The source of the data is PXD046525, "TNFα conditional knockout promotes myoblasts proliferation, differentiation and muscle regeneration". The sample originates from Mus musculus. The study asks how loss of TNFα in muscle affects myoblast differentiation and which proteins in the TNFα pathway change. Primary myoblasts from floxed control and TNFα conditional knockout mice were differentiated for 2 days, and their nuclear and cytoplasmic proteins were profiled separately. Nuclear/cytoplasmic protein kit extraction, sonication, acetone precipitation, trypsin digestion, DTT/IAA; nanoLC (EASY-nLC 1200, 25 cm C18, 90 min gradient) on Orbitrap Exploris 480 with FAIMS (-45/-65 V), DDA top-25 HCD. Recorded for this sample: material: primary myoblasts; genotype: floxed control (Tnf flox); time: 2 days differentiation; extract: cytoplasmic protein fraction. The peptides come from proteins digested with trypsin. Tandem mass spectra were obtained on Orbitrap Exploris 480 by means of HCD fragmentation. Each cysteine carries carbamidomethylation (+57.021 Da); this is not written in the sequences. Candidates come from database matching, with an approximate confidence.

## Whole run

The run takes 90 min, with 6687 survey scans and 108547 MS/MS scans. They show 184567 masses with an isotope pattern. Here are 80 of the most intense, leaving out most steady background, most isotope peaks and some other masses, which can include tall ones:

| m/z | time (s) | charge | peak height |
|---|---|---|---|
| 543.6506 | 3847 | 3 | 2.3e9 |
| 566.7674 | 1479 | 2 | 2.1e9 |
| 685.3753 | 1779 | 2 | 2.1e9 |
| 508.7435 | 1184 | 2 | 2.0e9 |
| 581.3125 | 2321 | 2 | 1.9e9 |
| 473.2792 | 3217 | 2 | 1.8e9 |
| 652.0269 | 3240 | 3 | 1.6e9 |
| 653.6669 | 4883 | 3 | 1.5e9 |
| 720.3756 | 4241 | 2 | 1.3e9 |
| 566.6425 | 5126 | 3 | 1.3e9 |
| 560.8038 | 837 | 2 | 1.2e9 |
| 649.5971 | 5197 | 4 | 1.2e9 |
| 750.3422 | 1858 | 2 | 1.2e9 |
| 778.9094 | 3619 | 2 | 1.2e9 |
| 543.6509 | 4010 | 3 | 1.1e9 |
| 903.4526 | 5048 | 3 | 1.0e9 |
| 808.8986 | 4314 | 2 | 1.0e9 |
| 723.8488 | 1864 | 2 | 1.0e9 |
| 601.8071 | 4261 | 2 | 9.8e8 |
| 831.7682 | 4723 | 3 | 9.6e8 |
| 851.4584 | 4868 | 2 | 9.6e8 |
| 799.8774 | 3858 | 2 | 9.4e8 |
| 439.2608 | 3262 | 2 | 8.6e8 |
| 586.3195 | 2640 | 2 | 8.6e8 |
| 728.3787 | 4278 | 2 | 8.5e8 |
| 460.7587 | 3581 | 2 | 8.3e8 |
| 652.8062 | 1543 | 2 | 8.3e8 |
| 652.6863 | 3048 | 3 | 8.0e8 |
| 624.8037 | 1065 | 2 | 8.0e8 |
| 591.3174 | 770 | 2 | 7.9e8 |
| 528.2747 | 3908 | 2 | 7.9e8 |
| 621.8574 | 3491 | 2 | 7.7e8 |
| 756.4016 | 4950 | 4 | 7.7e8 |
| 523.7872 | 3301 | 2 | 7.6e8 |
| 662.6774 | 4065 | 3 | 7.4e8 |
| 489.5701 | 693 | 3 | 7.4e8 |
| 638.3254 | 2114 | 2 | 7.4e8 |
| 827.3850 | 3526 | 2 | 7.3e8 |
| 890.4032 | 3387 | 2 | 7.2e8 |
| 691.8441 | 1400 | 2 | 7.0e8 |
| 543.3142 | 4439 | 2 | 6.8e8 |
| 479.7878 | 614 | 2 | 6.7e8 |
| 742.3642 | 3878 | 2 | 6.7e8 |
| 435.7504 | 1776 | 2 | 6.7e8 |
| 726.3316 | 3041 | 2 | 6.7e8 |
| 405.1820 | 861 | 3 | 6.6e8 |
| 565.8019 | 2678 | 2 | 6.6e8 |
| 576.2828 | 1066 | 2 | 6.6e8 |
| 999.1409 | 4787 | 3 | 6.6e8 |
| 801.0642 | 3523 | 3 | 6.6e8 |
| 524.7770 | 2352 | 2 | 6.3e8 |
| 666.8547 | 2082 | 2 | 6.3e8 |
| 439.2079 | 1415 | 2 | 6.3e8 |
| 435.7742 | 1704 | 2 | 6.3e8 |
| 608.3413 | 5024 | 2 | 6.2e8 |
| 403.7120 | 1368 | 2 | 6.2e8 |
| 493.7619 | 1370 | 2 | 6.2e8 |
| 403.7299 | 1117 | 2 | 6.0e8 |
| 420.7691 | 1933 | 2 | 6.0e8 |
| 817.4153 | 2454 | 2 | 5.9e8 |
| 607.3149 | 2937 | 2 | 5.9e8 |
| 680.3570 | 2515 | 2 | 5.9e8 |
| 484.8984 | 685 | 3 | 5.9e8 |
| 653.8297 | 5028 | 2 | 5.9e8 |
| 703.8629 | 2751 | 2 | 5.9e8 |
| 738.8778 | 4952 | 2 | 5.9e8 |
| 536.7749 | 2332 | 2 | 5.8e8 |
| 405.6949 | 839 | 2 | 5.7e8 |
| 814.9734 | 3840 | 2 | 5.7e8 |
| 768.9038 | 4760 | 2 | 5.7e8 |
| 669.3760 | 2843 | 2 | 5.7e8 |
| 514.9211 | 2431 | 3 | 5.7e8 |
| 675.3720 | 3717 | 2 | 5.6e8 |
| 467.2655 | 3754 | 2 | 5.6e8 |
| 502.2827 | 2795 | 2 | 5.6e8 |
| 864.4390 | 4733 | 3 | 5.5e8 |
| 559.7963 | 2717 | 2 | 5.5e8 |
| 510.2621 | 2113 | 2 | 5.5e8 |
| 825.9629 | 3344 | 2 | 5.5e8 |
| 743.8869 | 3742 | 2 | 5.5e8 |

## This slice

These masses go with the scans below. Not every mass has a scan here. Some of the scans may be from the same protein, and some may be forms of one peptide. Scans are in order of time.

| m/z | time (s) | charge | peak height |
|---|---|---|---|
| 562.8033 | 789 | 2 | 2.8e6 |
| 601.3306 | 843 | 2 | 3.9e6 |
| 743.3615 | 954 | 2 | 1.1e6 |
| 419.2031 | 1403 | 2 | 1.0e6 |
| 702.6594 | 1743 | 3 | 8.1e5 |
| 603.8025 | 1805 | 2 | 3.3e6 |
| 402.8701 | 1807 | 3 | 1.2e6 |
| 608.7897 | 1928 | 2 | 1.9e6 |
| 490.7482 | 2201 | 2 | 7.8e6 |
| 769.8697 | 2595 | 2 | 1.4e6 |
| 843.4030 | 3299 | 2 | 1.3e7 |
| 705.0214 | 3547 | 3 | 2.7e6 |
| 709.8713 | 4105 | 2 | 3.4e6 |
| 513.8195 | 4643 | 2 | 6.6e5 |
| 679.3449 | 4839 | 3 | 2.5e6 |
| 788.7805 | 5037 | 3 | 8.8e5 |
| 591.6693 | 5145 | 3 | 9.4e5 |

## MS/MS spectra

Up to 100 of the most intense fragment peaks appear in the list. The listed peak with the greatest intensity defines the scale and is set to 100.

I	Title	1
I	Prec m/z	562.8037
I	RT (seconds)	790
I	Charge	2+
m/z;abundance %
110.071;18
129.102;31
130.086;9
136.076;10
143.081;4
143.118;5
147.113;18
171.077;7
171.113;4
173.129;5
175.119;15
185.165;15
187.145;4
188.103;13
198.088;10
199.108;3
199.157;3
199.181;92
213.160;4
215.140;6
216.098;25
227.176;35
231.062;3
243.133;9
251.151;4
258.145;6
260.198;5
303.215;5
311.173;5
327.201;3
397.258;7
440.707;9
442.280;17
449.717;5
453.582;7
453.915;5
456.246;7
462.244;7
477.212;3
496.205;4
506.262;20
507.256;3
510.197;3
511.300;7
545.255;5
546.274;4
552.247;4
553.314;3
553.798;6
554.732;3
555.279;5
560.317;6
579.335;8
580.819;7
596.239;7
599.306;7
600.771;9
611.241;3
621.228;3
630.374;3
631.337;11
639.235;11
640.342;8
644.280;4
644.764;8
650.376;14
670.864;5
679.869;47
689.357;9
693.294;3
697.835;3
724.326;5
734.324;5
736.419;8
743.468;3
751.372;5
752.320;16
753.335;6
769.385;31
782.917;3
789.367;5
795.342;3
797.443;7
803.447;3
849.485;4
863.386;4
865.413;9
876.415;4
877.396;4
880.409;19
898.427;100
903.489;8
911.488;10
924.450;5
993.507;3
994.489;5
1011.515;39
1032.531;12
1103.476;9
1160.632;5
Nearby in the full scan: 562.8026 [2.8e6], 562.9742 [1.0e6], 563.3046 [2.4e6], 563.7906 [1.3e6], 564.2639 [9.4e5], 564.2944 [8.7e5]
Fragment ions: 110.071 [H immonium] | 129.102 [y(1)-H2O] | 130.086 [y(1)-NH3] | 147.113 [y(1)] | 199.181 [a(2)] | 215.140 [int. LE-CO] | 227.176 [b(2)] | 243.133 [int. LE] | 251.151 [int. HI] | 260.198 [y(2)] | 397.258 [y(3)] | 449.717 [y(7)²⁺] | 506.262 [y(8)²⁺] | 510.197 [int. EENH] | 511.300 [y(4)] | 553.798 [precursor-H2O²⁺] | 640.342 [y(5)] | 751.372 [y(6)-H2O] | 769.385 [y(6)] | 865.413 [b(7)] | 898.427 [y(7)] | 993.507 [y(8)-H2O] | 994.489 [y(8)-NH3] | 1011.515 [y(8)]
Leading candidate: ILEEENHIK
ID confidence: 99%
Lower-ranked matches: none
From: Exportin-5 (Xpo5, Q924C1)
Likely also present: NTLPTKETIEQEKR/3 at m/z 562.97, with 175.119 [y(1)] | 216.098 [b(2)] | 303.215 [y(2)] | 560.317 [y(4)] | 689.357 [y(5)] | 903.489 [y(7)] | 1032.531 [y(8)] | 1160.632 [y(9)]

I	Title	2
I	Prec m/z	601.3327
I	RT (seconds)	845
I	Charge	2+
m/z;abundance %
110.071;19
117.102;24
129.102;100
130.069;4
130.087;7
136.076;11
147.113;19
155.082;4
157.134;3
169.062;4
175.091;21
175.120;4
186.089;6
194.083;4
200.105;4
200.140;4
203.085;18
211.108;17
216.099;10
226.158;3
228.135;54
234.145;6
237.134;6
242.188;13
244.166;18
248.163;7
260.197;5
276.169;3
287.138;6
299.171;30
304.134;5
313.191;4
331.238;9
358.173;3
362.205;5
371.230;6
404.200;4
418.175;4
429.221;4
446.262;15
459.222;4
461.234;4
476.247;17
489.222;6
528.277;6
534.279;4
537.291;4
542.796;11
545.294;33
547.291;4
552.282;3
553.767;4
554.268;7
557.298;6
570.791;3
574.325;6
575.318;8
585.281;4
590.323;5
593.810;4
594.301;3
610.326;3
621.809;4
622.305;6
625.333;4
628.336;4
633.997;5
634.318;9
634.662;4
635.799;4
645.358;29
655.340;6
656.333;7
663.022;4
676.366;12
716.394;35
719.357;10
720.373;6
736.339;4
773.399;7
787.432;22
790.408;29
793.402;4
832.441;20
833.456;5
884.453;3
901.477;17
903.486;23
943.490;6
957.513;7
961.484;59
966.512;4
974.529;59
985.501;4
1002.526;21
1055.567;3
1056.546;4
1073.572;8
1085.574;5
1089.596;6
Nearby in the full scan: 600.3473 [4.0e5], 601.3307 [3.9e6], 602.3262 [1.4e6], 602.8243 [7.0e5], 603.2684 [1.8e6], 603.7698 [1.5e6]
Fragment ions: 129.102 [y(1)-H2O] | 130.087 [y(1)-NH3] | 147.113 [y(1)] | 200.140 [a(2)] | 211.108 [b(2)-NH3] | 228.135 [b(2)] | 234.145 [y(2)] | 299.171 [b(3)] | 362.205 [y(3)] | 459.222 [y(4)-NH3] | 476.247 [y(4)] | 542.796 [y(10)-H2O²⁺] | 557.298 [y(5)-H2O] | 575.318 [y(5)] | 610.326 [b(6)-NH3] | 676.366 [y(6)] | 790.408 [y(7)] | 903.486 [y(8)] | 957.513 [y(9)-NH3] | 974.529 [y(9)] | 1085.574 [y(10)-NH3]
Leading candidate: VQALNTVNQSK
ID confidence: 99%
Lower-ranked matches: none
From: SH3 and PX domain-containing protein 2A (Sh3pxd2a, O89032)

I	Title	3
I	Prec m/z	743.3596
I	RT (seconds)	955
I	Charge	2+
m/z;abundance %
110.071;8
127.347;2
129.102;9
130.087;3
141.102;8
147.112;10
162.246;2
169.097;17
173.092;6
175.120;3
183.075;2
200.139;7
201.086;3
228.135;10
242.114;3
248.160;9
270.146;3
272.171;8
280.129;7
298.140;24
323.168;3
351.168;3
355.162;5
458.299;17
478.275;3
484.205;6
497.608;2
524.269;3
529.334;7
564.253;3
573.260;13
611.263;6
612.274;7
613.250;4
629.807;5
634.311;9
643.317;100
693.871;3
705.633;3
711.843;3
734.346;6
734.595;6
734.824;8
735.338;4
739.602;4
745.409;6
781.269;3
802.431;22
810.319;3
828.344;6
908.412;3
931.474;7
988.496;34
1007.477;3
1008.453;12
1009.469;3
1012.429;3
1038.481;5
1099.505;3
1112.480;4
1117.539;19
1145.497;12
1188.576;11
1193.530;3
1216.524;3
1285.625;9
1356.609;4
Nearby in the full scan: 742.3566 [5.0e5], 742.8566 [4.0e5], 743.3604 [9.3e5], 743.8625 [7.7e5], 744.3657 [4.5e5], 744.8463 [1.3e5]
Fragment ions: 129.102 [y(1)-H2O] | 130.087 [y(1)-NH3] | 141.102 [int. AP-CO] | 147.112 [y(1)] | 169.097 [int. AP] | 173.092 [a(2)] | 183.075 [b(2)-H2O] | 201.086 [b(2)] | 248.160 [y(2)] | 270.146 [a(3)] | 280.129 [b(3)-H2O] | 298.140 [b(3)] | 351.168 [b(4)-H2O] | 355.162 [int. PAEG] | 458.299 [y(4)] | 484.205 [int. PAEGE] | 529.334 [y(5)] | 634.311 [y(13)-H2O²⁺] | 643.317 [y(13)²⁺] | 734.346 [precursor-H2O²⁺] | 745.409 [y(7)] | 802.431 [y(8)] | 810.319 [b(9)-H2O] | 828.344 [b(9)] | 931.474 [y(9)] | 988.496 [y(10)] | 1117.539 [y(11)] | 1188.576 [y(12)] | 1285.625 [y(13)]
Leading candidate: EAPAEGEGSEAPITK
ID confidence: 99%
Lower-ranked matches: none
From: SH3 and PX domain-containing protein 2A (Sh3pxd2a, O89032)

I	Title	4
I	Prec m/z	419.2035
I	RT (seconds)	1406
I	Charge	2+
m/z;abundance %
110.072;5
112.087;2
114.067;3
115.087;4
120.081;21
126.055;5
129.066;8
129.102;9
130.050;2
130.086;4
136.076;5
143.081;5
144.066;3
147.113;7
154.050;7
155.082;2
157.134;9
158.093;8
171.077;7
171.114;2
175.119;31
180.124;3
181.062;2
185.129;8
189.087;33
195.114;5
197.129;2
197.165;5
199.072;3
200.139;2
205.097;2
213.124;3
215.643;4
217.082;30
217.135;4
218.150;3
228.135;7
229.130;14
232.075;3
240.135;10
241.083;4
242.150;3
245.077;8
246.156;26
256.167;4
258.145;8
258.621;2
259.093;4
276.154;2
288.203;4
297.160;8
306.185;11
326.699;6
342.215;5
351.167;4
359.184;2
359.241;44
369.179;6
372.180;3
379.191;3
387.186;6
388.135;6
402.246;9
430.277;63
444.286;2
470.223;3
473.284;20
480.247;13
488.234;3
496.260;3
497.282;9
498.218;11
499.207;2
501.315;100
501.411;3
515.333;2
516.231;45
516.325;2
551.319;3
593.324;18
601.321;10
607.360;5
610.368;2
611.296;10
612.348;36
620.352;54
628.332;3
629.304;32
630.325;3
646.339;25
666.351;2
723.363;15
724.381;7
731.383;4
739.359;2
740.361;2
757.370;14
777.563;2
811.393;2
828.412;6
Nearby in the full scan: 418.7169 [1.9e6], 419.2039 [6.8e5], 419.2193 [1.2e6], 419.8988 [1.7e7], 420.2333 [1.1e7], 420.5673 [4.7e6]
Fragment ions: 120.081 [F immonium] | 129.102 [y(1)-H2O] | 130.086 [y(1)-NH3] | 147.113 [y(1)] | 217.082 [a(2)] | 245.077 [b(2)] | 258.145 [y(2)-H2O] | 276.154 [y(2)] | 480.247 [y(4)]
Leading candidate: DEIGFEK
ID confidence: 45%
Lower-ranked matches: none of these, probability 55%
From: SH3 and PX domain-containing protein 2A (Sh3pxd2a, O89032), if the peptide is right

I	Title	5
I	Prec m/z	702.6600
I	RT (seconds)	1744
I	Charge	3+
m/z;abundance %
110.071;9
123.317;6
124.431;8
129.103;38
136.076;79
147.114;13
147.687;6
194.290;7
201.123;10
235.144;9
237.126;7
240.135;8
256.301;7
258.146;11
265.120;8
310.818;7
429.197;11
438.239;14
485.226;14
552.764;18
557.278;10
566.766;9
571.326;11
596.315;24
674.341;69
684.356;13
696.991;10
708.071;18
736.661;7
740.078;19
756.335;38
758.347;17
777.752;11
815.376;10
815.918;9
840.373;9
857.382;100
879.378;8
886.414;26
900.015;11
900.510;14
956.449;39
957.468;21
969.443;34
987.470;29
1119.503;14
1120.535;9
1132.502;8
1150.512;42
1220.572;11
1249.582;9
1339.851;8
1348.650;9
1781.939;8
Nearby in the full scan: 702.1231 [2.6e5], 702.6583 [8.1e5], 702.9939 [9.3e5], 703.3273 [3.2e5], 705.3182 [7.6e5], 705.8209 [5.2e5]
Fragment ions: 129.103 [y(1)-H2O] | 136.076 [Y immonium] | 147.114 [y(1)] | 201.123 [int. VT] | 237.126 [int. TY-CO] | 240.135 [b(2)-H2O] | 258.146 [b(2)] | 265.120 [int. TY] | 429.197 [y(7)²⁺] | 438.239 [y(3)] | 485.226 [b(9)-H2O²⁺] | 566.766 [b(10)-H2O²⁺] | 596.315 [y(5)] | 696.991 [precursor-NH3³⁺] | 756.335 [y(6)] | 758.347 [b(6)] | 815.376 [b(7)] | 857.382 [y(7)] | 886.414 [b(8)] | 956.449 [y(8)] | 969.443 [b(9)-H2O] | 987.470 [b(9)] | 1119.503 [y(9)] | 1132.502 [b(10)-H2O] | 1150.512 [b(10)] | 1220.572 [y(10)] | 1249.582 [b(11)]
Leading candidate: KEWEGQGATYVTCSAYQK
ID confidence: 99%
Lower-ranked matches: none
From: SH3 and PX domain-containing protein 2A (Sh3pxd2a, O89032)

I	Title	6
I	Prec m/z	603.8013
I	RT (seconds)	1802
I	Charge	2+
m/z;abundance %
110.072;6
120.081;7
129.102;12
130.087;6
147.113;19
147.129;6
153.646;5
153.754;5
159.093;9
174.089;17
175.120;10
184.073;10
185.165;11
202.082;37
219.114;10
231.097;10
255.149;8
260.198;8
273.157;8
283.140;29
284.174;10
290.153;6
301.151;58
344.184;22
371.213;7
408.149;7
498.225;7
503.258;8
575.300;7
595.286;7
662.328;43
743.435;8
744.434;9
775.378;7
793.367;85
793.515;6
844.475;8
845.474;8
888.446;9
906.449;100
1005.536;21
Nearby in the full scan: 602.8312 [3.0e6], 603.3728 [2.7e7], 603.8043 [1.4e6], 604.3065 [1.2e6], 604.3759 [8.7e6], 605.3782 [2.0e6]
Fragment ions: 110.072 [H immonium] | 120.081 [F immonium] | 129.102 [y(1)-H2O] | 130.087 [y(1)-NH3] | 147.113 [y(1)] | 174.089 [a(2)] | 184.073 [b(2)-H2O] | 202.082 [b(2)] | 273.157 [a(3)] | 283.140 [b(3)-H2O] | 284.174 [y(2)] | 301.151 [b(3)] | 503.258 [y(9)²⁺] | 575.300 [y(5)] | 595.286 [precursor-NH3²⁺] | 662.328 [y(6)] | 793.367 [y(7)] | 888.446 [y(8)-H2O] | 906.449 [y(8)] | 1005.536 [y(9)]
Leading candidate: NSVLMSGFSHK
ID confidence: 99%
Lower-ranked matches: none
From: AMP deaminase 2 (Ampd2, Q9DBT5)

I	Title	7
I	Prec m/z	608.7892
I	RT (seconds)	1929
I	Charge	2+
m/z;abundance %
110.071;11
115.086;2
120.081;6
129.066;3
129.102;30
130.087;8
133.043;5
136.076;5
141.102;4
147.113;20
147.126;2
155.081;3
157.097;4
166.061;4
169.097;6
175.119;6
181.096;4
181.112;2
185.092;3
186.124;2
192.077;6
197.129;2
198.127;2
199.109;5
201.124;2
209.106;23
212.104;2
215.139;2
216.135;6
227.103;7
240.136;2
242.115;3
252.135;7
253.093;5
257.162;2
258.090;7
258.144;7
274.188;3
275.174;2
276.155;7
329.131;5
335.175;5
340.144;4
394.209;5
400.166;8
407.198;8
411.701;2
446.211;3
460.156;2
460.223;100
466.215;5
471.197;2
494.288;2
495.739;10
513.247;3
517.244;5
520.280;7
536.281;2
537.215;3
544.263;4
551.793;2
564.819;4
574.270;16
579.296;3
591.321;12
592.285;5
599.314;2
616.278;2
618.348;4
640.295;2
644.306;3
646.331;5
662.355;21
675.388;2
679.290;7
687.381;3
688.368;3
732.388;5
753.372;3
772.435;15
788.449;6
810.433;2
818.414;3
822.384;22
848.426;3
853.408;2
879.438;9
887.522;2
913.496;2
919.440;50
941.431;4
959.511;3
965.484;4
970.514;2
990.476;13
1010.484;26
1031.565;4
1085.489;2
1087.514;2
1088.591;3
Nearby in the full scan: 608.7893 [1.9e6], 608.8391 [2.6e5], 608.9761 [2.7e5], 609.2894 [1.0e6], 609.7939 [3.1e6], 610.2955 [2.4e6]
Fragment ions: 129.102 [y(1)-H2O] | 130.087 [y(1)-NH3] | 133.043 [C(cam) immonium] | 141.102 [int. PA-CO] | 147.113 [y(1)] | 169.097 [int. PA] | 199.109 [a(2)] | 227.103 [b(2)] | 258.090 [int. PC] | 258.144 [y(2)-H2O] | 276.155 [y(2)] | 400.166 [int. APCA] | 407.198 [y(3)] | 411.701 [y(7)²⁺] | 460.223 [y(8)²⁺] | 495.739 [y(9)²⁺] | 513.247 [int. PCAAL] | 520.280 [y(4)] | 537.215 [b(5)-H2O] | 544.263 [y(10)²⁺] | 591.321 [y(5)] | 662.355 [y(6)] | 679.290 [b(7)-H2O] | 822.384 [y(7)] | 919.440 [y(8)] | 941.431 [b(9)] | 990.476 [y(9)] | 1087.514 [y(10)]
Leading candidate: EPAPCAALMEK
ID confidence: 99%
Lower-ranked matches: none
From: Protein HGH1 homolog (Hgh1, Q8C3I8)

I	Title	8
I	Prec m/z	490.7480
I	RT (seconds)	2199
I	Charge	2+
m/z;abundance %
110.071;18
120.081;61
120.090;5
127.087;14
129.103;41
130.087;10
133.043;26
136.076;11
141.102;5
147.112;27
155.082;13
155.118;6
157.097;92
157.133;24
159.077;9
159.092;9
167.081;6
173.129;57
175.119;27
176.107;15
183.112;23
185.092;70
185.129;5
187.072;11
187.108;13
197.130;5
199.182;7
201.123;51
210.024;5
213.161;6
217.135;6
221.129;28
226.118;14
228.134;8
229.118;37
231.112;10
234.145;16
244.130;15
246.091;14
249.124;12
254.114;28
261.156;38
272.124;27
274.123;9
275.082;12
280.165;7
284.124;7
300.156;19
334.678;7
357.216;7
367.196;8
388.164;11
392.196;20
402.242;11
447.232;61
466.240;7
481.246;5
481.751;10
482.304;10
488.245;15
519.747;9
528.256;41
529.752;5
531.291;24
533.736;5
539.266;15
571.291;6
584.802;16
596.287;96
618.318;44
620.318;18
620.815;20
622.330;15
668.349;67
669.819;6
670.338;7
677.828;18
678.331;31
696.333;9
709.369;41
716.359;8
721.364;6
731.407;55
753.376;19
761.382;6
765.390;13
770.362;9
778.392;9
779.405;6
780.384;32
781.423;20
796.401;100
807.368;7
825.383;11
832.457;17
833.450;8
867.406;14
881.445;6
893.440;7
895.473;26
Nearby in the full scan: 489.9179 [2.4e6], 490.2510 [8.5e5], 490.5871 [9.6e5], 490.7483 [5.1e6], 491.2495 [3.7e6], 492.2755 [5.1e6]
Fragment ions: 120.081 [F immonium] | 129.103 [y(1)-H2O] | 130.087 [y(1)-NH3] | 147.112 [y(1)] | 157.097 [a(2)] | 167.081 [b(2)-H2O] | 185.092 [b(2)] | 244.130 [a(3)] | 254.114 [b(3)-H2O] | 261.156 [y(2)] | 272.124 [b(3)] | 367.196 [b(4)-H2O] | 392.196 [y(3)] | 447.232 [y(8)²⁺] | 539.266 [y(4)] | 571.291 [b(6)-H2O] | 596.287 [y(5)] | 709.369 [y(6)] | 778.392 [y(7)-H2O] | 796.401 [y(7)]
Leading candidate: SPSIGFMNK
ID confidence: 99%
Lower-ranked matches: none
From: Ubiquitin-conjugating enzyme E2 H (Ube2h, P62257)

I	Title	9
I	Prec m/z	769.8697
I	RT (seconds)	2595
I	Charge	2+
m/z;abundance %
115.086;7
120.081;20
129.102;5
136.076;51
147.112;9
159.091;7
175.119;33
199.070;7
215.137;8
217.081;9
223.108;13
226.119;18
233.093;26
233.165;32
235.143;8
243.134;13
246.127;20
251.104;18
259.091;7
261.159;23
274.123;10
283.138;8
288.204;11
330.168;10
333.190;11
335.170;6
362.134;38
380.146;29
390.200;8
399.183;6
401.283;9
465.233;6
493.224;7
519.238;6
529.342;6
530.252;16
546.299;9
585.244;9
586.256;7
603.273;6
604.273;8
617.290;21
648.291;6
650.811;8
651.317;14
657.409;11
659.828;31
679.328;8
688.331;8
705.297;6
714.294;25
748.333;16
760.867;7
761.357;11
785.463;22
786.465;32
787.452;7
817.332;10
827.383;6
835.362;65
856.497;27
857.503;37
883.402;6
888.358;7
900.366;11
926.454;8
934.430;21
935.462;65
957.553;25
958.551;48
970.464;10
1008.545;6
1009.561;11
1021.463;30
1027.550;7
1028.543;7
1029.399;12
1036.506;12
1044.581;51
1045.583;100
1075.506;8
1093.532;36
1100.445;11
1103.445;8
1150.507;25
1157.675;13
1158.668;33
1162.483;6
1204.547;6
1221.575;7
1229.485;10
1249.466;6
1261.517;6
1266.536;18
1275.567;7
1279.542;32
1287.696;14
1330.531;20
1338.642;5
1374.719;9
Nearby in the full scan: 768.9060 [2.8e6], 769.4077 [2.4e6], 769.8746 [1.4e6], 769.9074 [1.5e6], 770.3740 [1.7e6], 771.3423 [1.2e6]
Fragment ions: 129.102 [y(1)-H2O] | 136.076 [Y immonium] | 147.112 [y(1)] | 159.091 [W immonium] | 333.190 [y(2)] | 546.299 [y(5)] | 586.256 [b(6)-H2O] | 604.273 [b(6)] | 650.811 [y(12)-H2O²⁺] | 651.317 [y(12)-NH3²⁺] | 659.828 [y(12)²⁺] | 679.328 [y(13)-H2O²⁺] | 688.331 [y(13)²⁺] | 760.867 [precursor-H2O²⁺] | 761.357 [precursor-NH3²⁺] | 935.462 [y(8)] | 1036.506 [y(9)] | 1075.506 [y(10)-H2O] | 1093.532 [y(10)] | 1204.547 [y(11)-NH3] | 1221.575 [y(11)]
Leading candidate: YGPQGTPYEGGVWK
ID confidence: 99%
Lower-ranked matches: none
From: Ubiquitin-conjugating enzyme E2 H (Ube2h, P62257)

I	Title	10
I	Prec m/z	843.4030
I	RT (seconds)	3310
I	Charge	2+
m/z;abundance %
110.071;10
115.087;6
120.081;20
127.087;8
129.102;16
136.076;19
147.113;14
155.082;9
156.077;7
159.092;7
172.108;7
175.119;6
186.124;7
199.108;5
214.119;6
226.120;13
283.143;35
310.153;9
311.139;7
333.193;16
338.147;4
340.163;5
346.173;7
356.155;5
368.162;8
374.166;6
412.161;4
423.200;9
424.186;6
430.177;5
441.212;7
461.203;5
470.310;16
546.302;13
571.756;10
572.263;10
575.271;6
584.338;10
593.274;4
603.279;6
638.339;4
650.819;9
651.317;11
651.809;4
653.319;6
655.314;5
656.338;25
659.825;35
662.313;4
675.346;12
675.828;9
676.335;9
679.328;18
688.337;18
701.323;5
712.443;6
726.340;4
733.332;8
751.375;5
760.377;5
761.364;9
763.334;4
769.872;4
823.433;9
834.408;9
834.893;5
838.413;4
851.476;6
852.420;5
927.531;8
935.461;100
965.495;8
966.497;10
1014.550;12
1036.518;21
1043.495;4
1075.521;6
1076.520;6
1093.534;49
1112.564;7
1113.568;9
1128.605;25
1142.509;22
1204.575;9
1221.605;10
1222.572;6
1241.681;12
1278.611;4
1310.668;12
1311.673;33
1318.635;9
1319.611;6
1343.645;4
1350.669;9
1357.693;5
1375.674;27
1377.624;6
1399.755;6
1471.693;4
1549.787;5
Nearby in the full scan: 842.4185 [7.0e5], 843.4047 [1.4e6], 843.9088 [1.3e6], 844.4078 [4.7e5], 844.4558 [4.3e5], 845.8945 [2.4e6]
Against scan 9, this peptide measures about 147.07 Da heavier. Shared peaks include that scan's y(1), y(2), y(5), y(8), y(9), y(10), y(12)²⁺ and y(13)²⁺.
Fragment ions: 120.081 [F immonium] | 127.087 [int. GP-CO] | 129.102 [y(1)-H2O] | 136.076 [Y immonium] | 147.113 [y(1)] | 155.082 [int. GP] | 159.092 [W immonium] | 199.108 [int. TP] | 214.119 [int. GGV] | 226.120 [int. PQ] | 283.143 [a(2)] | 311.139 [b(2)] | 333.193 [y(2)] | 340.163 [a(3)] | 368.162 [b(3)] | 546.302 [y(5)] | 575.271 [b(5)-H2O] | 593.274 [b(5)] | 603.279 [int. PYEGGV] | 650.819 [y(12)-H2O²⁺] | 651.317 [y(12)-NH3²⁺] | 659.825 [y(12)²⁺] | 675.346 [y(6)] | 679.328 [y(13)-H2O²⁺] | 688.337 [y(13)²⁺] | 733.332 [b(7)-H2O] | 761.364 [y(14)-NH3²⁺] | 769.872 [y(14)²⁺] | 834.408 [precursor-H2O²⁺] | 834.893 [precursor-NH3²⁺] | 838.413 [y(7)] | 935.461 [y(8)] | 1036.518 [y(9)] | 1075.521 [y(10)-H2O] | 1076.520 [y(10)-NH3] | 1093.534 [y(10)] | 1204.575 [y(11)-NH3] | 1221.605 [y(11)] | 1318.635 [y(12)] | 1375.674 [y(13)]
Leading candidate: FYGPQGTPYEGGVWK
ID confidence: 99%
Lower-ranked matches: none
From: Ubiquitin-conjugating enzyme E2 H (Ube2h, P62257)

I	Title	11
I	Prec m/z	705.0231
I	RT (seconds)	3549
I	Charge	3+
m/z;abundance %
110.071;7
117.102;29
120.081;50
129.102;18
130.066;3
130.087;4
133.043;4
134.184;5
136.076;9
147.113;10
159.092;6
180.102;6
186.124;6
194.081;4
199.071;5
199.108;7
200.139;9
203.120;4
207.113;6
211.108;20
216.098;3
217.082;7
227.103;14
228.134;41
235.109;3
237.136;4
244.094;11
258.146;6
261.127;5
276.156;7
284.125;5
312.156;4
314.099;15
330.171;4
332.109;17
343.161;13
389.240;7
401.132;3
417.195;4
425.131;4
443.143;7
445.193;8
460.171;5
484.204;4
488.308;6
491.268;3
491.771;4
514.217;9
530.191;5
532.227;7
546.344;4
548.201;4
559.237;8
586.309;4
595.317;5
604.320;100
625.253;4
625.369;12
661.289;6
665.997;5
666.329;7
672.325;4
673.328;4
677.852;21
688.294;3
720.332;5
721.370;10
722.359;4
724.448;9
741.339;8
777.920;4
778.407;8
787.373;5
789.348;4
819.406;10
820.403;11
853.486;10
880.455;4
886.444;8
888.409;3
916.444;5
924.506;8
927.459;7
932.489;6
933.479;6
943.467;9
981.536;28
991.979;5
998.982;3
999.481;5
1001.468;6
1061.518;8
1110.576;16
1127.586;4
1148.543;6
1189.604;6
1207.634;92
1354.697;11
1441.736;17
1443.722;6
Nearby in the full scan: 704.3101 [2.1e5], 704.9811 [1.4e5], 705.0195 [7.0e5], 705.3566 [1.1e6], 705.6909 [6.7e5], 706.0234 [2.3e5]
Fragment ions: 110.071 [H immonium] | 120.081 [F immonium] | 129.102 [y(1)-H2O] | 130.066 [y(2)-NH3²⁺] | 130.087 [y(1)-NH3] | 147.113 [y(1)] | 199.071 [int. SE-H2O] | 199.108 [int. PE-CO] | 200.139 [a(2)] | 207.113 [int. SF-CO] | 211.108 [b(2)-NH3] | 216.098 [int. QD-CO] | 217.082 [int. SE] | 227.103 [int. PE] | 228.134 [b(2)] | 235.109 [int. SF] | 237.136 [int. VH] | 244.094 [int. QD] | 258.146 [y(2)-H2O] | 276.156 [y(2)] | 284.125 [int. PEG] | 314.099 [int. DSE-H2O] | 332.109 [int. DSE] | 343.161 [b(3)] | 389.240 [y(3)] | 417.195 [int. SEIS] | 445.193 [int. DSEI] | 460.171 [int. QDSE] | 484.204 [int. PEGAE] | 488.308 [y(4)] | 491.268 [y(9)²⁺] | 559.237 [b(5)] | 595.317 [y(11)-H2O²⁺] | 604.320 [y(11)²⁺] | 625.369 [y(5)] | 672.325 [b(6)] | 677.852 [y(12)²⁺] | 721.370 [y(13)²⁺] | 741.339 [b(7)-H2O] | 777.920 [y(14)²⁺] | 853.486 [y(7)] | 888.409 [b(8)-H2O] | 924.506 [y(8)] | 943.467 [y(17)²⁺] | 981.536 [y(9)] | 998.982 [y(18)-NH3²⁺] | 999.481 [y(18)-NH3²⁺ 13C] | 1110.576 [y(10)] | 1207.634 [y(11)] | 1354.697 [y(12)] | 1441.736 [y(13)]
Leading candidate: VQDSEISFPEGAEVHVLEK
ID confidence: 99%
Lower-ranked matches: none
From: SH3 and PX domain-containing protein 2A (Sh3pxd2a, O89032)

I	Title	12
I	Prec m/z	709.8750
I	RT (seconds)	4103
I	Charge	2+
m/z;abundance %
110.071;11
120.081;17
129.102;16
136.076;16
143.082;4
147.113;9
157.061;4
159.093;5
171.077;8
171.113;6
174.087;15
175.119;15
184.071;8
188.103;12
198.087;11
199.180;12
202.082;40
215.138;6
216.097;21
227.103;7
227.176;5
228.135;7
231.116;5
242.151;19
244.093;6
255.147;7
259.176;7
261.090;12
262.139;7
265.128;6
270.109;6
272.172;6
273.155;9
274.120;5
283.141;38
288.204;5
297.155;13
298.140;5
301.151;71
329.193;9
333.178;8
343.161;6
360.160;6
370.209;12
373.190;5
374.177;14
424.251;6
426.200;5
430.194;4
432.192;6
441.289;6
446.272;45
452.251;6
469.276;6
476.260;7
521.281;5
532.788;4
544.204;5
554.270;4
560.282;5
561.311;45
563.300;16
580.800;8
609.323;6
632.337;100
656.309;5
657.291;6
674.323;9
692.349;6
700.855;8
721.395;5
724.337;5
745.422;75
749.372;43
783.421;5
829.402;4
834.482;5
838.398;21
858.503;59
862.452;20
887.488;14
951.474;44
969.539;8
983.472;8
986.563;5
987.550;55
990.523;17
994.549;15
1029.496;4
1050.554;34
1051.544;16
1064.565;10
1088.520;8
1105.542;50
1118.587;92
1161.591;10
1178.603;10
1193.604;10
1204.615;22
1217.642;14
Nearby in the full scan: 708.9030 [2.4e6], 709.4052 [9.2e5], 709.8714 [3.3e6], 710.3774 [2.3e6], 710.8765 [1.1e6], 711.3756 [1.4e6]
Fragment ions: 174.087 [a(2)] | 175.119 [y(1)] | 184.071 [b(2)-H2O] | 199.180 [int. LI-CO] | 202.082 [b(2)] | 215.138 [int. TL] | 227.176 [int. LI] | 231.116 [int. VM] | 244.093 [int. AN(deam)G] | 261.090 [int. ME] | 273.155 [a(3)] | 283.141 [b(3)-H2O] | 288.204 [y(2)] | 301.151 [b(3)] | 360.160 [int. VME] | 374.177 [int. MEL] | 432.192 [b(4)] | 446.272 [y(4)] | 544.204 [b(5)-NH3] | 632.337 [y(6)] | 656.309 [b(6)-H2O] | 657.291 [b(6)-NH3] | 674.323 [b(6)] | 745.422 [y(7)] | 858.503 [y(8)] | 969.539 [y(9)-H2O] | 987.550 [y(9)] | 1118.587 [y(10)]
Leading candidate: NSVMELIAN(deam)GTLR
ID confidence: 90%
Lower-ranked matches: none
From: Exportin-5 (Xpo5, Q924C1)

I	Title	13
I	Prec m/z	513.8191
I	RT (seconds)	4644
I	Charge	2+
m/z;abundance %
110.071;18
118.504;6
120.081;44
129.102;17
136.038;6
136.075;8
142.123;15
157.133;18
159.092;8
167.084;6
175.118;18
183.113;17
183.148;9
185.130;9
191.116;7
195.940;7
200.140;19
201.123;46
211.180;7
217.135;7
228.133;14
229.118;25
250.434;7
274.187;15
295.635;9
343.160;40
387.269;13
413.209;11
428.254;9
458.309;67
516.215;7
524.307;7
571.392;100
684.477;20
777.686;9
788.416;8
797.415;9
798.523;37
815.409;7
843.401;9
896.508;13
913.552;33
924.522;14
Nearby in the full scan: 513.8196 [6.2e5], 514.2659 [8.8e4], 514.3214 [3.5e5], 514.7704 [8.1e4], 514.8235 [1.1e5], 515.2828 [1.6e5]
Fragment ions: 157.133 [int. LA-CO] | 175.118 [y(1)] | 185.130 [int. LA] | 200.140 [int. NL-CO] | 201.123 [a(2)] | 228.133 [int. NL] | 229.118 [b(2)] | 274.187 [y(2)] | 343.160 [b(3)] | 387.269 [y(3)] | 458.309 [y(4)] | 571.392 [y(5)] | 684.477 [y(6)] | 798.523 [y(7)] | 896.508 [y(8)-NH3] | 913.552 [y(8)]
Leading candidate: LDNLLALVR
ID confidence: 99%
Lower-ranked matches: none
From: Exportin-5 (Xpo5, Q924C1)

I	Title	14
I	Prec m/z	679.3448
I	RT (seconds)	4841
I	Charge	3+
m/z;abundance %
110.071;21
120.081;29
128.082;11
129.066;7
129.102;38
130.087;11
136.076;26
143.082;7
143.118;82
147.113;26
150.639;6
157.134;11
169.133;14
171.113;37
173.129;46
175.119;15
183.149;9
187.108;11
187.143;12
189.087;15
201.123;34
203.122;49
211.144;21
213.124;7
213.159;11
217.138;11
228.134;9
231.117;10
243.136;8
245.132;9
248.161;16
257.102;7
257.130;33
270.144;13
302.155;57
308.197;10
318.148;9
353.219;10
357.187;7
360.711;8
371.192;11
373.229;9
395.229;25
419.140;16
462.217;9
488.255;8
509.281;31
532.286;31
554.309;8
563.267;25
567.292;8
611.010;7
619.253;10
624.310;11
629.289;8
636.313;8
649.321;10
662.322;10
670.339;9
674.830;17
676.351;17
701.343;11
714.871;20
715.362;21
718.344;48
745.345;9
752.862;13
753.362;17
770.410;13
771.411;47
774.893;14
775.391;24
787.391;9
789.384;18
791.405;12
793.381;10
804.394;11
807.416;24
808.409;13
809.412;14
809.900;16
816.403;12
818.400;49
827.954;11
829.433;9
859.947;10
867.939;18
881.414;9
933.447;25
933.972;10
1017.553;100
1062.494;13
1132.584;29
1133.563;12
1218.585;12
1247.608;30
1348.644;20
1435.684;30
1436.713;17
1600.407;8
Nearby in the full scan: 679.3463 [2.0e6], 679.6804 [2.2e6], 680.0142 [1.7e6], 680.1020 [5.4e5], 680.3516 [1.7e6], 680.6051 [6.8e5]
Fragment ions: 110.071 [H immonium] | 120.081 [F immonium] | 129.102 [y(1)-H2O] | 130.087 [y(1)-NH3] | 143.118 [a(2)] | 147.113 [y(1)] | 171.113 [b(2)] | 173.129 [int. SL-CO] | 183.149 [int. PL-CO] | 187.108 [int. VS] | 189.087 [int. ST] | 201.123 [int. SL] | 203.122 [int. MV-CO] | 211.144 [int. PL] | 217.138 [int. LM-CO] | 231.117 [int. MV] | 245.132 [int. LM] | 248.161 [y(2)] | 302.155 [b(3)] | 318.148 [int. MVS] | 395.229 [y(3)] | 419.140 [int. STDD] | 488.255 [b(5)] | 509.281 [y(8)²⁺] | 532.286 [y(4)] | 624.310 [y(10)²⁺] | 662.322 [y(5)-NH3] | 674.830 [y(11)²⁺] | 718.344 [y(12)²⁺] | 771.411 [b(8)-H2O] | 774.893 [y(13)²⁺] | 775.391 [y(13)²⁺ 13C] | 807.416 [y(6)] | 809.900 [y(14)-NH3²⁺] | 818.400 [y(14)²⁺] | 867.939 [y(15)²⁺] | 1017.553 [y(8)] | 1132.584 [y(9)] | 1247.608 [y(10)] | 1348.644 [y(11)] | 1435.684 [y(12)]
Leading candidate: GLMVSLSTDDPLQFHFTK
ID confidence: 99%
Lower-ranked matches: none
From: AMP deaminase 2 (Ampd2, Q9DBT5)
Likely also present: SSRPVFDWKDPLILEEQLTADEK/4 at m/z 679.85, with 462.217 [y(4)] | 563.267 [y(5)] | 676.351 [y(6)] | 933.447 [y(8)] | 1062.494 [y(9)] | 1218.585 [b(10)]

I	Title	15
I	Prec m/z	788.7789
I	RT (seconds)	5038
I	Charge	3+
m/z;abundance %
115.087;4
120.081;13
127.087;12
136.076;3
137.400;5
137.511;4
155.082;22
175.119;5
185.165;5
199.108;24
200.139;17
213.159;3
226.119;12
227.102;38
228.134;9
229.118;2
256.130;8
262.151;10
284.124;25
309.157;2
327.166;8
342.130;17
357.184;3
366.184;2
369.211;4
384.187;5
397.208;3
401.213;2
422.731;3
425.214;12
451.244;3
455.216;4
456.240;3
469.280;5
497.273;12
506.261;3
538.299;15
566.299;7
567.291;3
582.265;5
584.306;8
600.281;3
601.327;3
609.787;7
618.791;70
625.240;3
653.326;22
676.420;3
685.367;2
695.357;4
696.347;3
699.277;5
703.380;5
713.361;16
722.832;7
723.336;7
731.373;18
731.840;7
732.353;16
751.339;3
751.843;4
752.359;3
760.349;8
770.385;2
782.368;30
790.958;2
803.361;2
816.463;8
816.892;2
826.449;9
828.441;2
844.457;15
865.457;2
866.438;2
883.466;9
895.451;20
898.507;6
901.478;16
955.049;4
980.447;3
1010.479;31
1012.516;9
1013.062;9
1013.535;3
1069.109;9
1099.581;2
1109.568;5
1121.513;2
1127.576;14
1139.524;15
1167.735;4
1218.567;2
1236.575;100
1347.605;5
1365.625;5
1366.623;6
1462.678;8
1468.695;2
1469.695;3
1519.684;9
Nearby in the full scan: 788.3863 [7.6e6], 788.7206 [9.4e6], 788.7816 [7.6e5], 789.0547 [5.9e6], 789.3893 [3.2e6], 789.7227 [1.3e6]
Fragment ions: no ion series assigned
Leading candidate: none found

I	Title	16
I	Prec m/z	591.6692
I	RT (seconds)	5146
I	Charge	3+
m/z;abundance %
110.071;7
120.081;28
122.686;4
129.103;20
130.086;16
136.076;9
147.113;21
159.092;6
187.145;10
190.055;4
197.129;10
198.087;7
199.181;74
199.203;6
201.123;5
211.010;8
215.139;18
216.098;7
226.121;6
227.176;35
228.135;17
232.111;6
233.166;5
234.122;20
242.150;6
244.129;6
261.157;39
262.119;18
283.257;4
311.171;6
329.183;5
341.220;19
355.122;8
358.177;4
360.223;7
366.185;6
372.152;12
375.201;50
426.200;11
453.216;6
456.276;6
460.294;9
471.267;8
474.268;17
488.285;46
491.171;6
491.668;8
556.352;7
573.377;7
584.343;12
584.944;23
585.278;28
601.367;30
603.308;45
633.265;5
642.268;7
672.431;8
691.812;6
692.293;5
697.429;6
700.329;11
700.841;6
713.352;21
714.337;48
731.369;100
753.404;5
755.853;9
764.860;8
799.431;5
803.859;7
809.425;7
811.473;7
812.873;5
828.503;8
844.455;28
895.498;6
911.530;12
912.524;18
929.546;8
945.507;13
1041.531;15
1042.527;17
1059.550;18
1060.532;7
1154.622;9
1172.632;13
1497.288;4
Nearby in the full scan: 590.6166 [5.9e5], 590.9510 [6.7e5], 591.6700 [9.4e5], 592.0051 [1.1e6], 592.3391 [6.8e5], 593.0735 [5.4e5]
Fragment ions: 120.081 [F immonium] | 129.103 [y(1)-H2O] | 130.086 [y(1)-NH3] | 147.113 [y(1)] | 187.145 [int. TL-CO] | 197.129 [int. TL-H2O] | 198.087 [int. NT-H2O] | 199.181 [a(2)] | 215.139 [int. TL] | 216.098 [int. NT] | 227.176 [b(2)] | 228.135 [int. LN] | 234.122 [int. NF-CO] | 242.150 [int. LQ] | 244.129 [y(2)-NH3] | 261.157 [y(2)] | 262.119 [int. NF] | 311.171 [int. LNT-H2O] | 329.183 [int. LNT] | 341.220 [b(3)] | 360.223 [y(3)] | 366.185 [y(6)²⁺] | 372.152 [int. QEN] | 375.201 [int. LNF] | 460.294 [a(4)] | 471.267 [b(4)-NH3] | 474.268 [y(4)] | 488.285 [b(4)] | 573.377 [a(5)] | 584.343 [b(5)-NH3] | 601.367 [b(5)] | 603.308 [y(5)] | 697.429 [b(6)-NH3] | 713.352 [y(6)-H2O] | 714.337 [y(6)-NH3] | 731.369 [y(6)] | 811.473 [b(7)-NH3] | 828.503 [b(7)] | 844.455 [y(7)] | 911.530 [b(8)-H2O] | 912.524 [b(8)-NH3] | 929.546 [b(8)] | 945.507 [y(8)] | 1041.531 [y(9)-H2O] | 1042.527 [y(9)-NH3] | 1059.550 [y(9)] | 1154.622 [y(10)-H2O] | 1172.632 [y(10)]
Leading candidate: ILNFLLNTLQENVNK
ID confidence: 99%
Lower-ranked matches: none
From: Exportin-5 (Xpo5, Q924C1)

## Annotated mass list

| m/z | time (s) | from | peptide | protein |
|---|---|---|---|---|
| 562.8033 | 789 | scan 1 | ILEEENHIK | Xpo5 |
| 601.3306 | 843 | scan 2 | VQALNTVNQSK | Sh3pxd2a |
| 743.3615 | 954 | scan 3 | EAPAEGEGSEAPITK | Sh3pxd2a |
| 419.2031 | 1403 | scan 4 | DEIGFEK (only a guess) | Sh3pxd2a, if the peptide is right |
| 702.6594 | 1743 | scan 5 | KEWEGQGATYVTCSAYQK | Sh3pxd2a |
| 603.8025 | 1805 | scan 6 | NSVLMSGFSHK | Ampd2 |
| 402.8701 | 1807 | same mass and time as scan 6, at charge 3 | NSVLMSGFSHK | Ampd2 |
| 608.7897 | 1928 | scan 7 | EPAPCAALMEK | Hgh1 |
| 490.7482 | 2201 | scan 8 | SPSIGFMNK | Ube2h |
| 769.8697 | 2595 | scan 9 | YGPQGTPYEGGVWK | Ube2h |
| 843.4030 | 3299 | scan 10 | FYGPQGTPYEGGVWK | Ube2h |
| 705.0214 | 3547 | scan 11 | VQDSEISFPEGAEVHVLEK | Sh3pxd2a |
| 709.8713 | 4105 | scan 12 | NSVMELIAN(deam)GTLR | Xpo5 |
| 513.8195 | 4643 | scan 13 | LDNLLALVR | Xpo5 |
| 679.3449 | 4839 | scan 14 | GLMVSLSTDDPLQFHFTK | Ampd2 |
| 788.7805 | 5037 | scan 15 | no label | - |
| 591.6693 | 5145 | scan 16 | ILNFLLNTLQENVNK | Xpo5 |

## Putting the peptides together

- Scans 1, 12, 13 and 16: 4 peptides of Exportin-5 (Xpo5, Q924C1). These scans cover residues 92-113, 189-203 and 773-781 of its 1204 residues.
- Scans 2, 3, 5 and 11: 4 peptides of SH3 and PX domain-containing protein 2A (Sh3pxd2a, O89032). These scans cover residues 360-374, 829-865 and 924-934 of its 1124 residues. Scan 4 may belong here too.
- Scans 6 and 14: 2 peptides of AMP deaminase 2 (Ampd2, Q9DBT5). These scans cover residues 702-719 and 746-756 of its 824 residues.
- Scans 8, 9 and 10: 3 peptides of Ubiquitin-conjugating enzyme E2 H (Ube2h, P62257). These scans cover residues 38-52 and 65-73 of its 183 residues.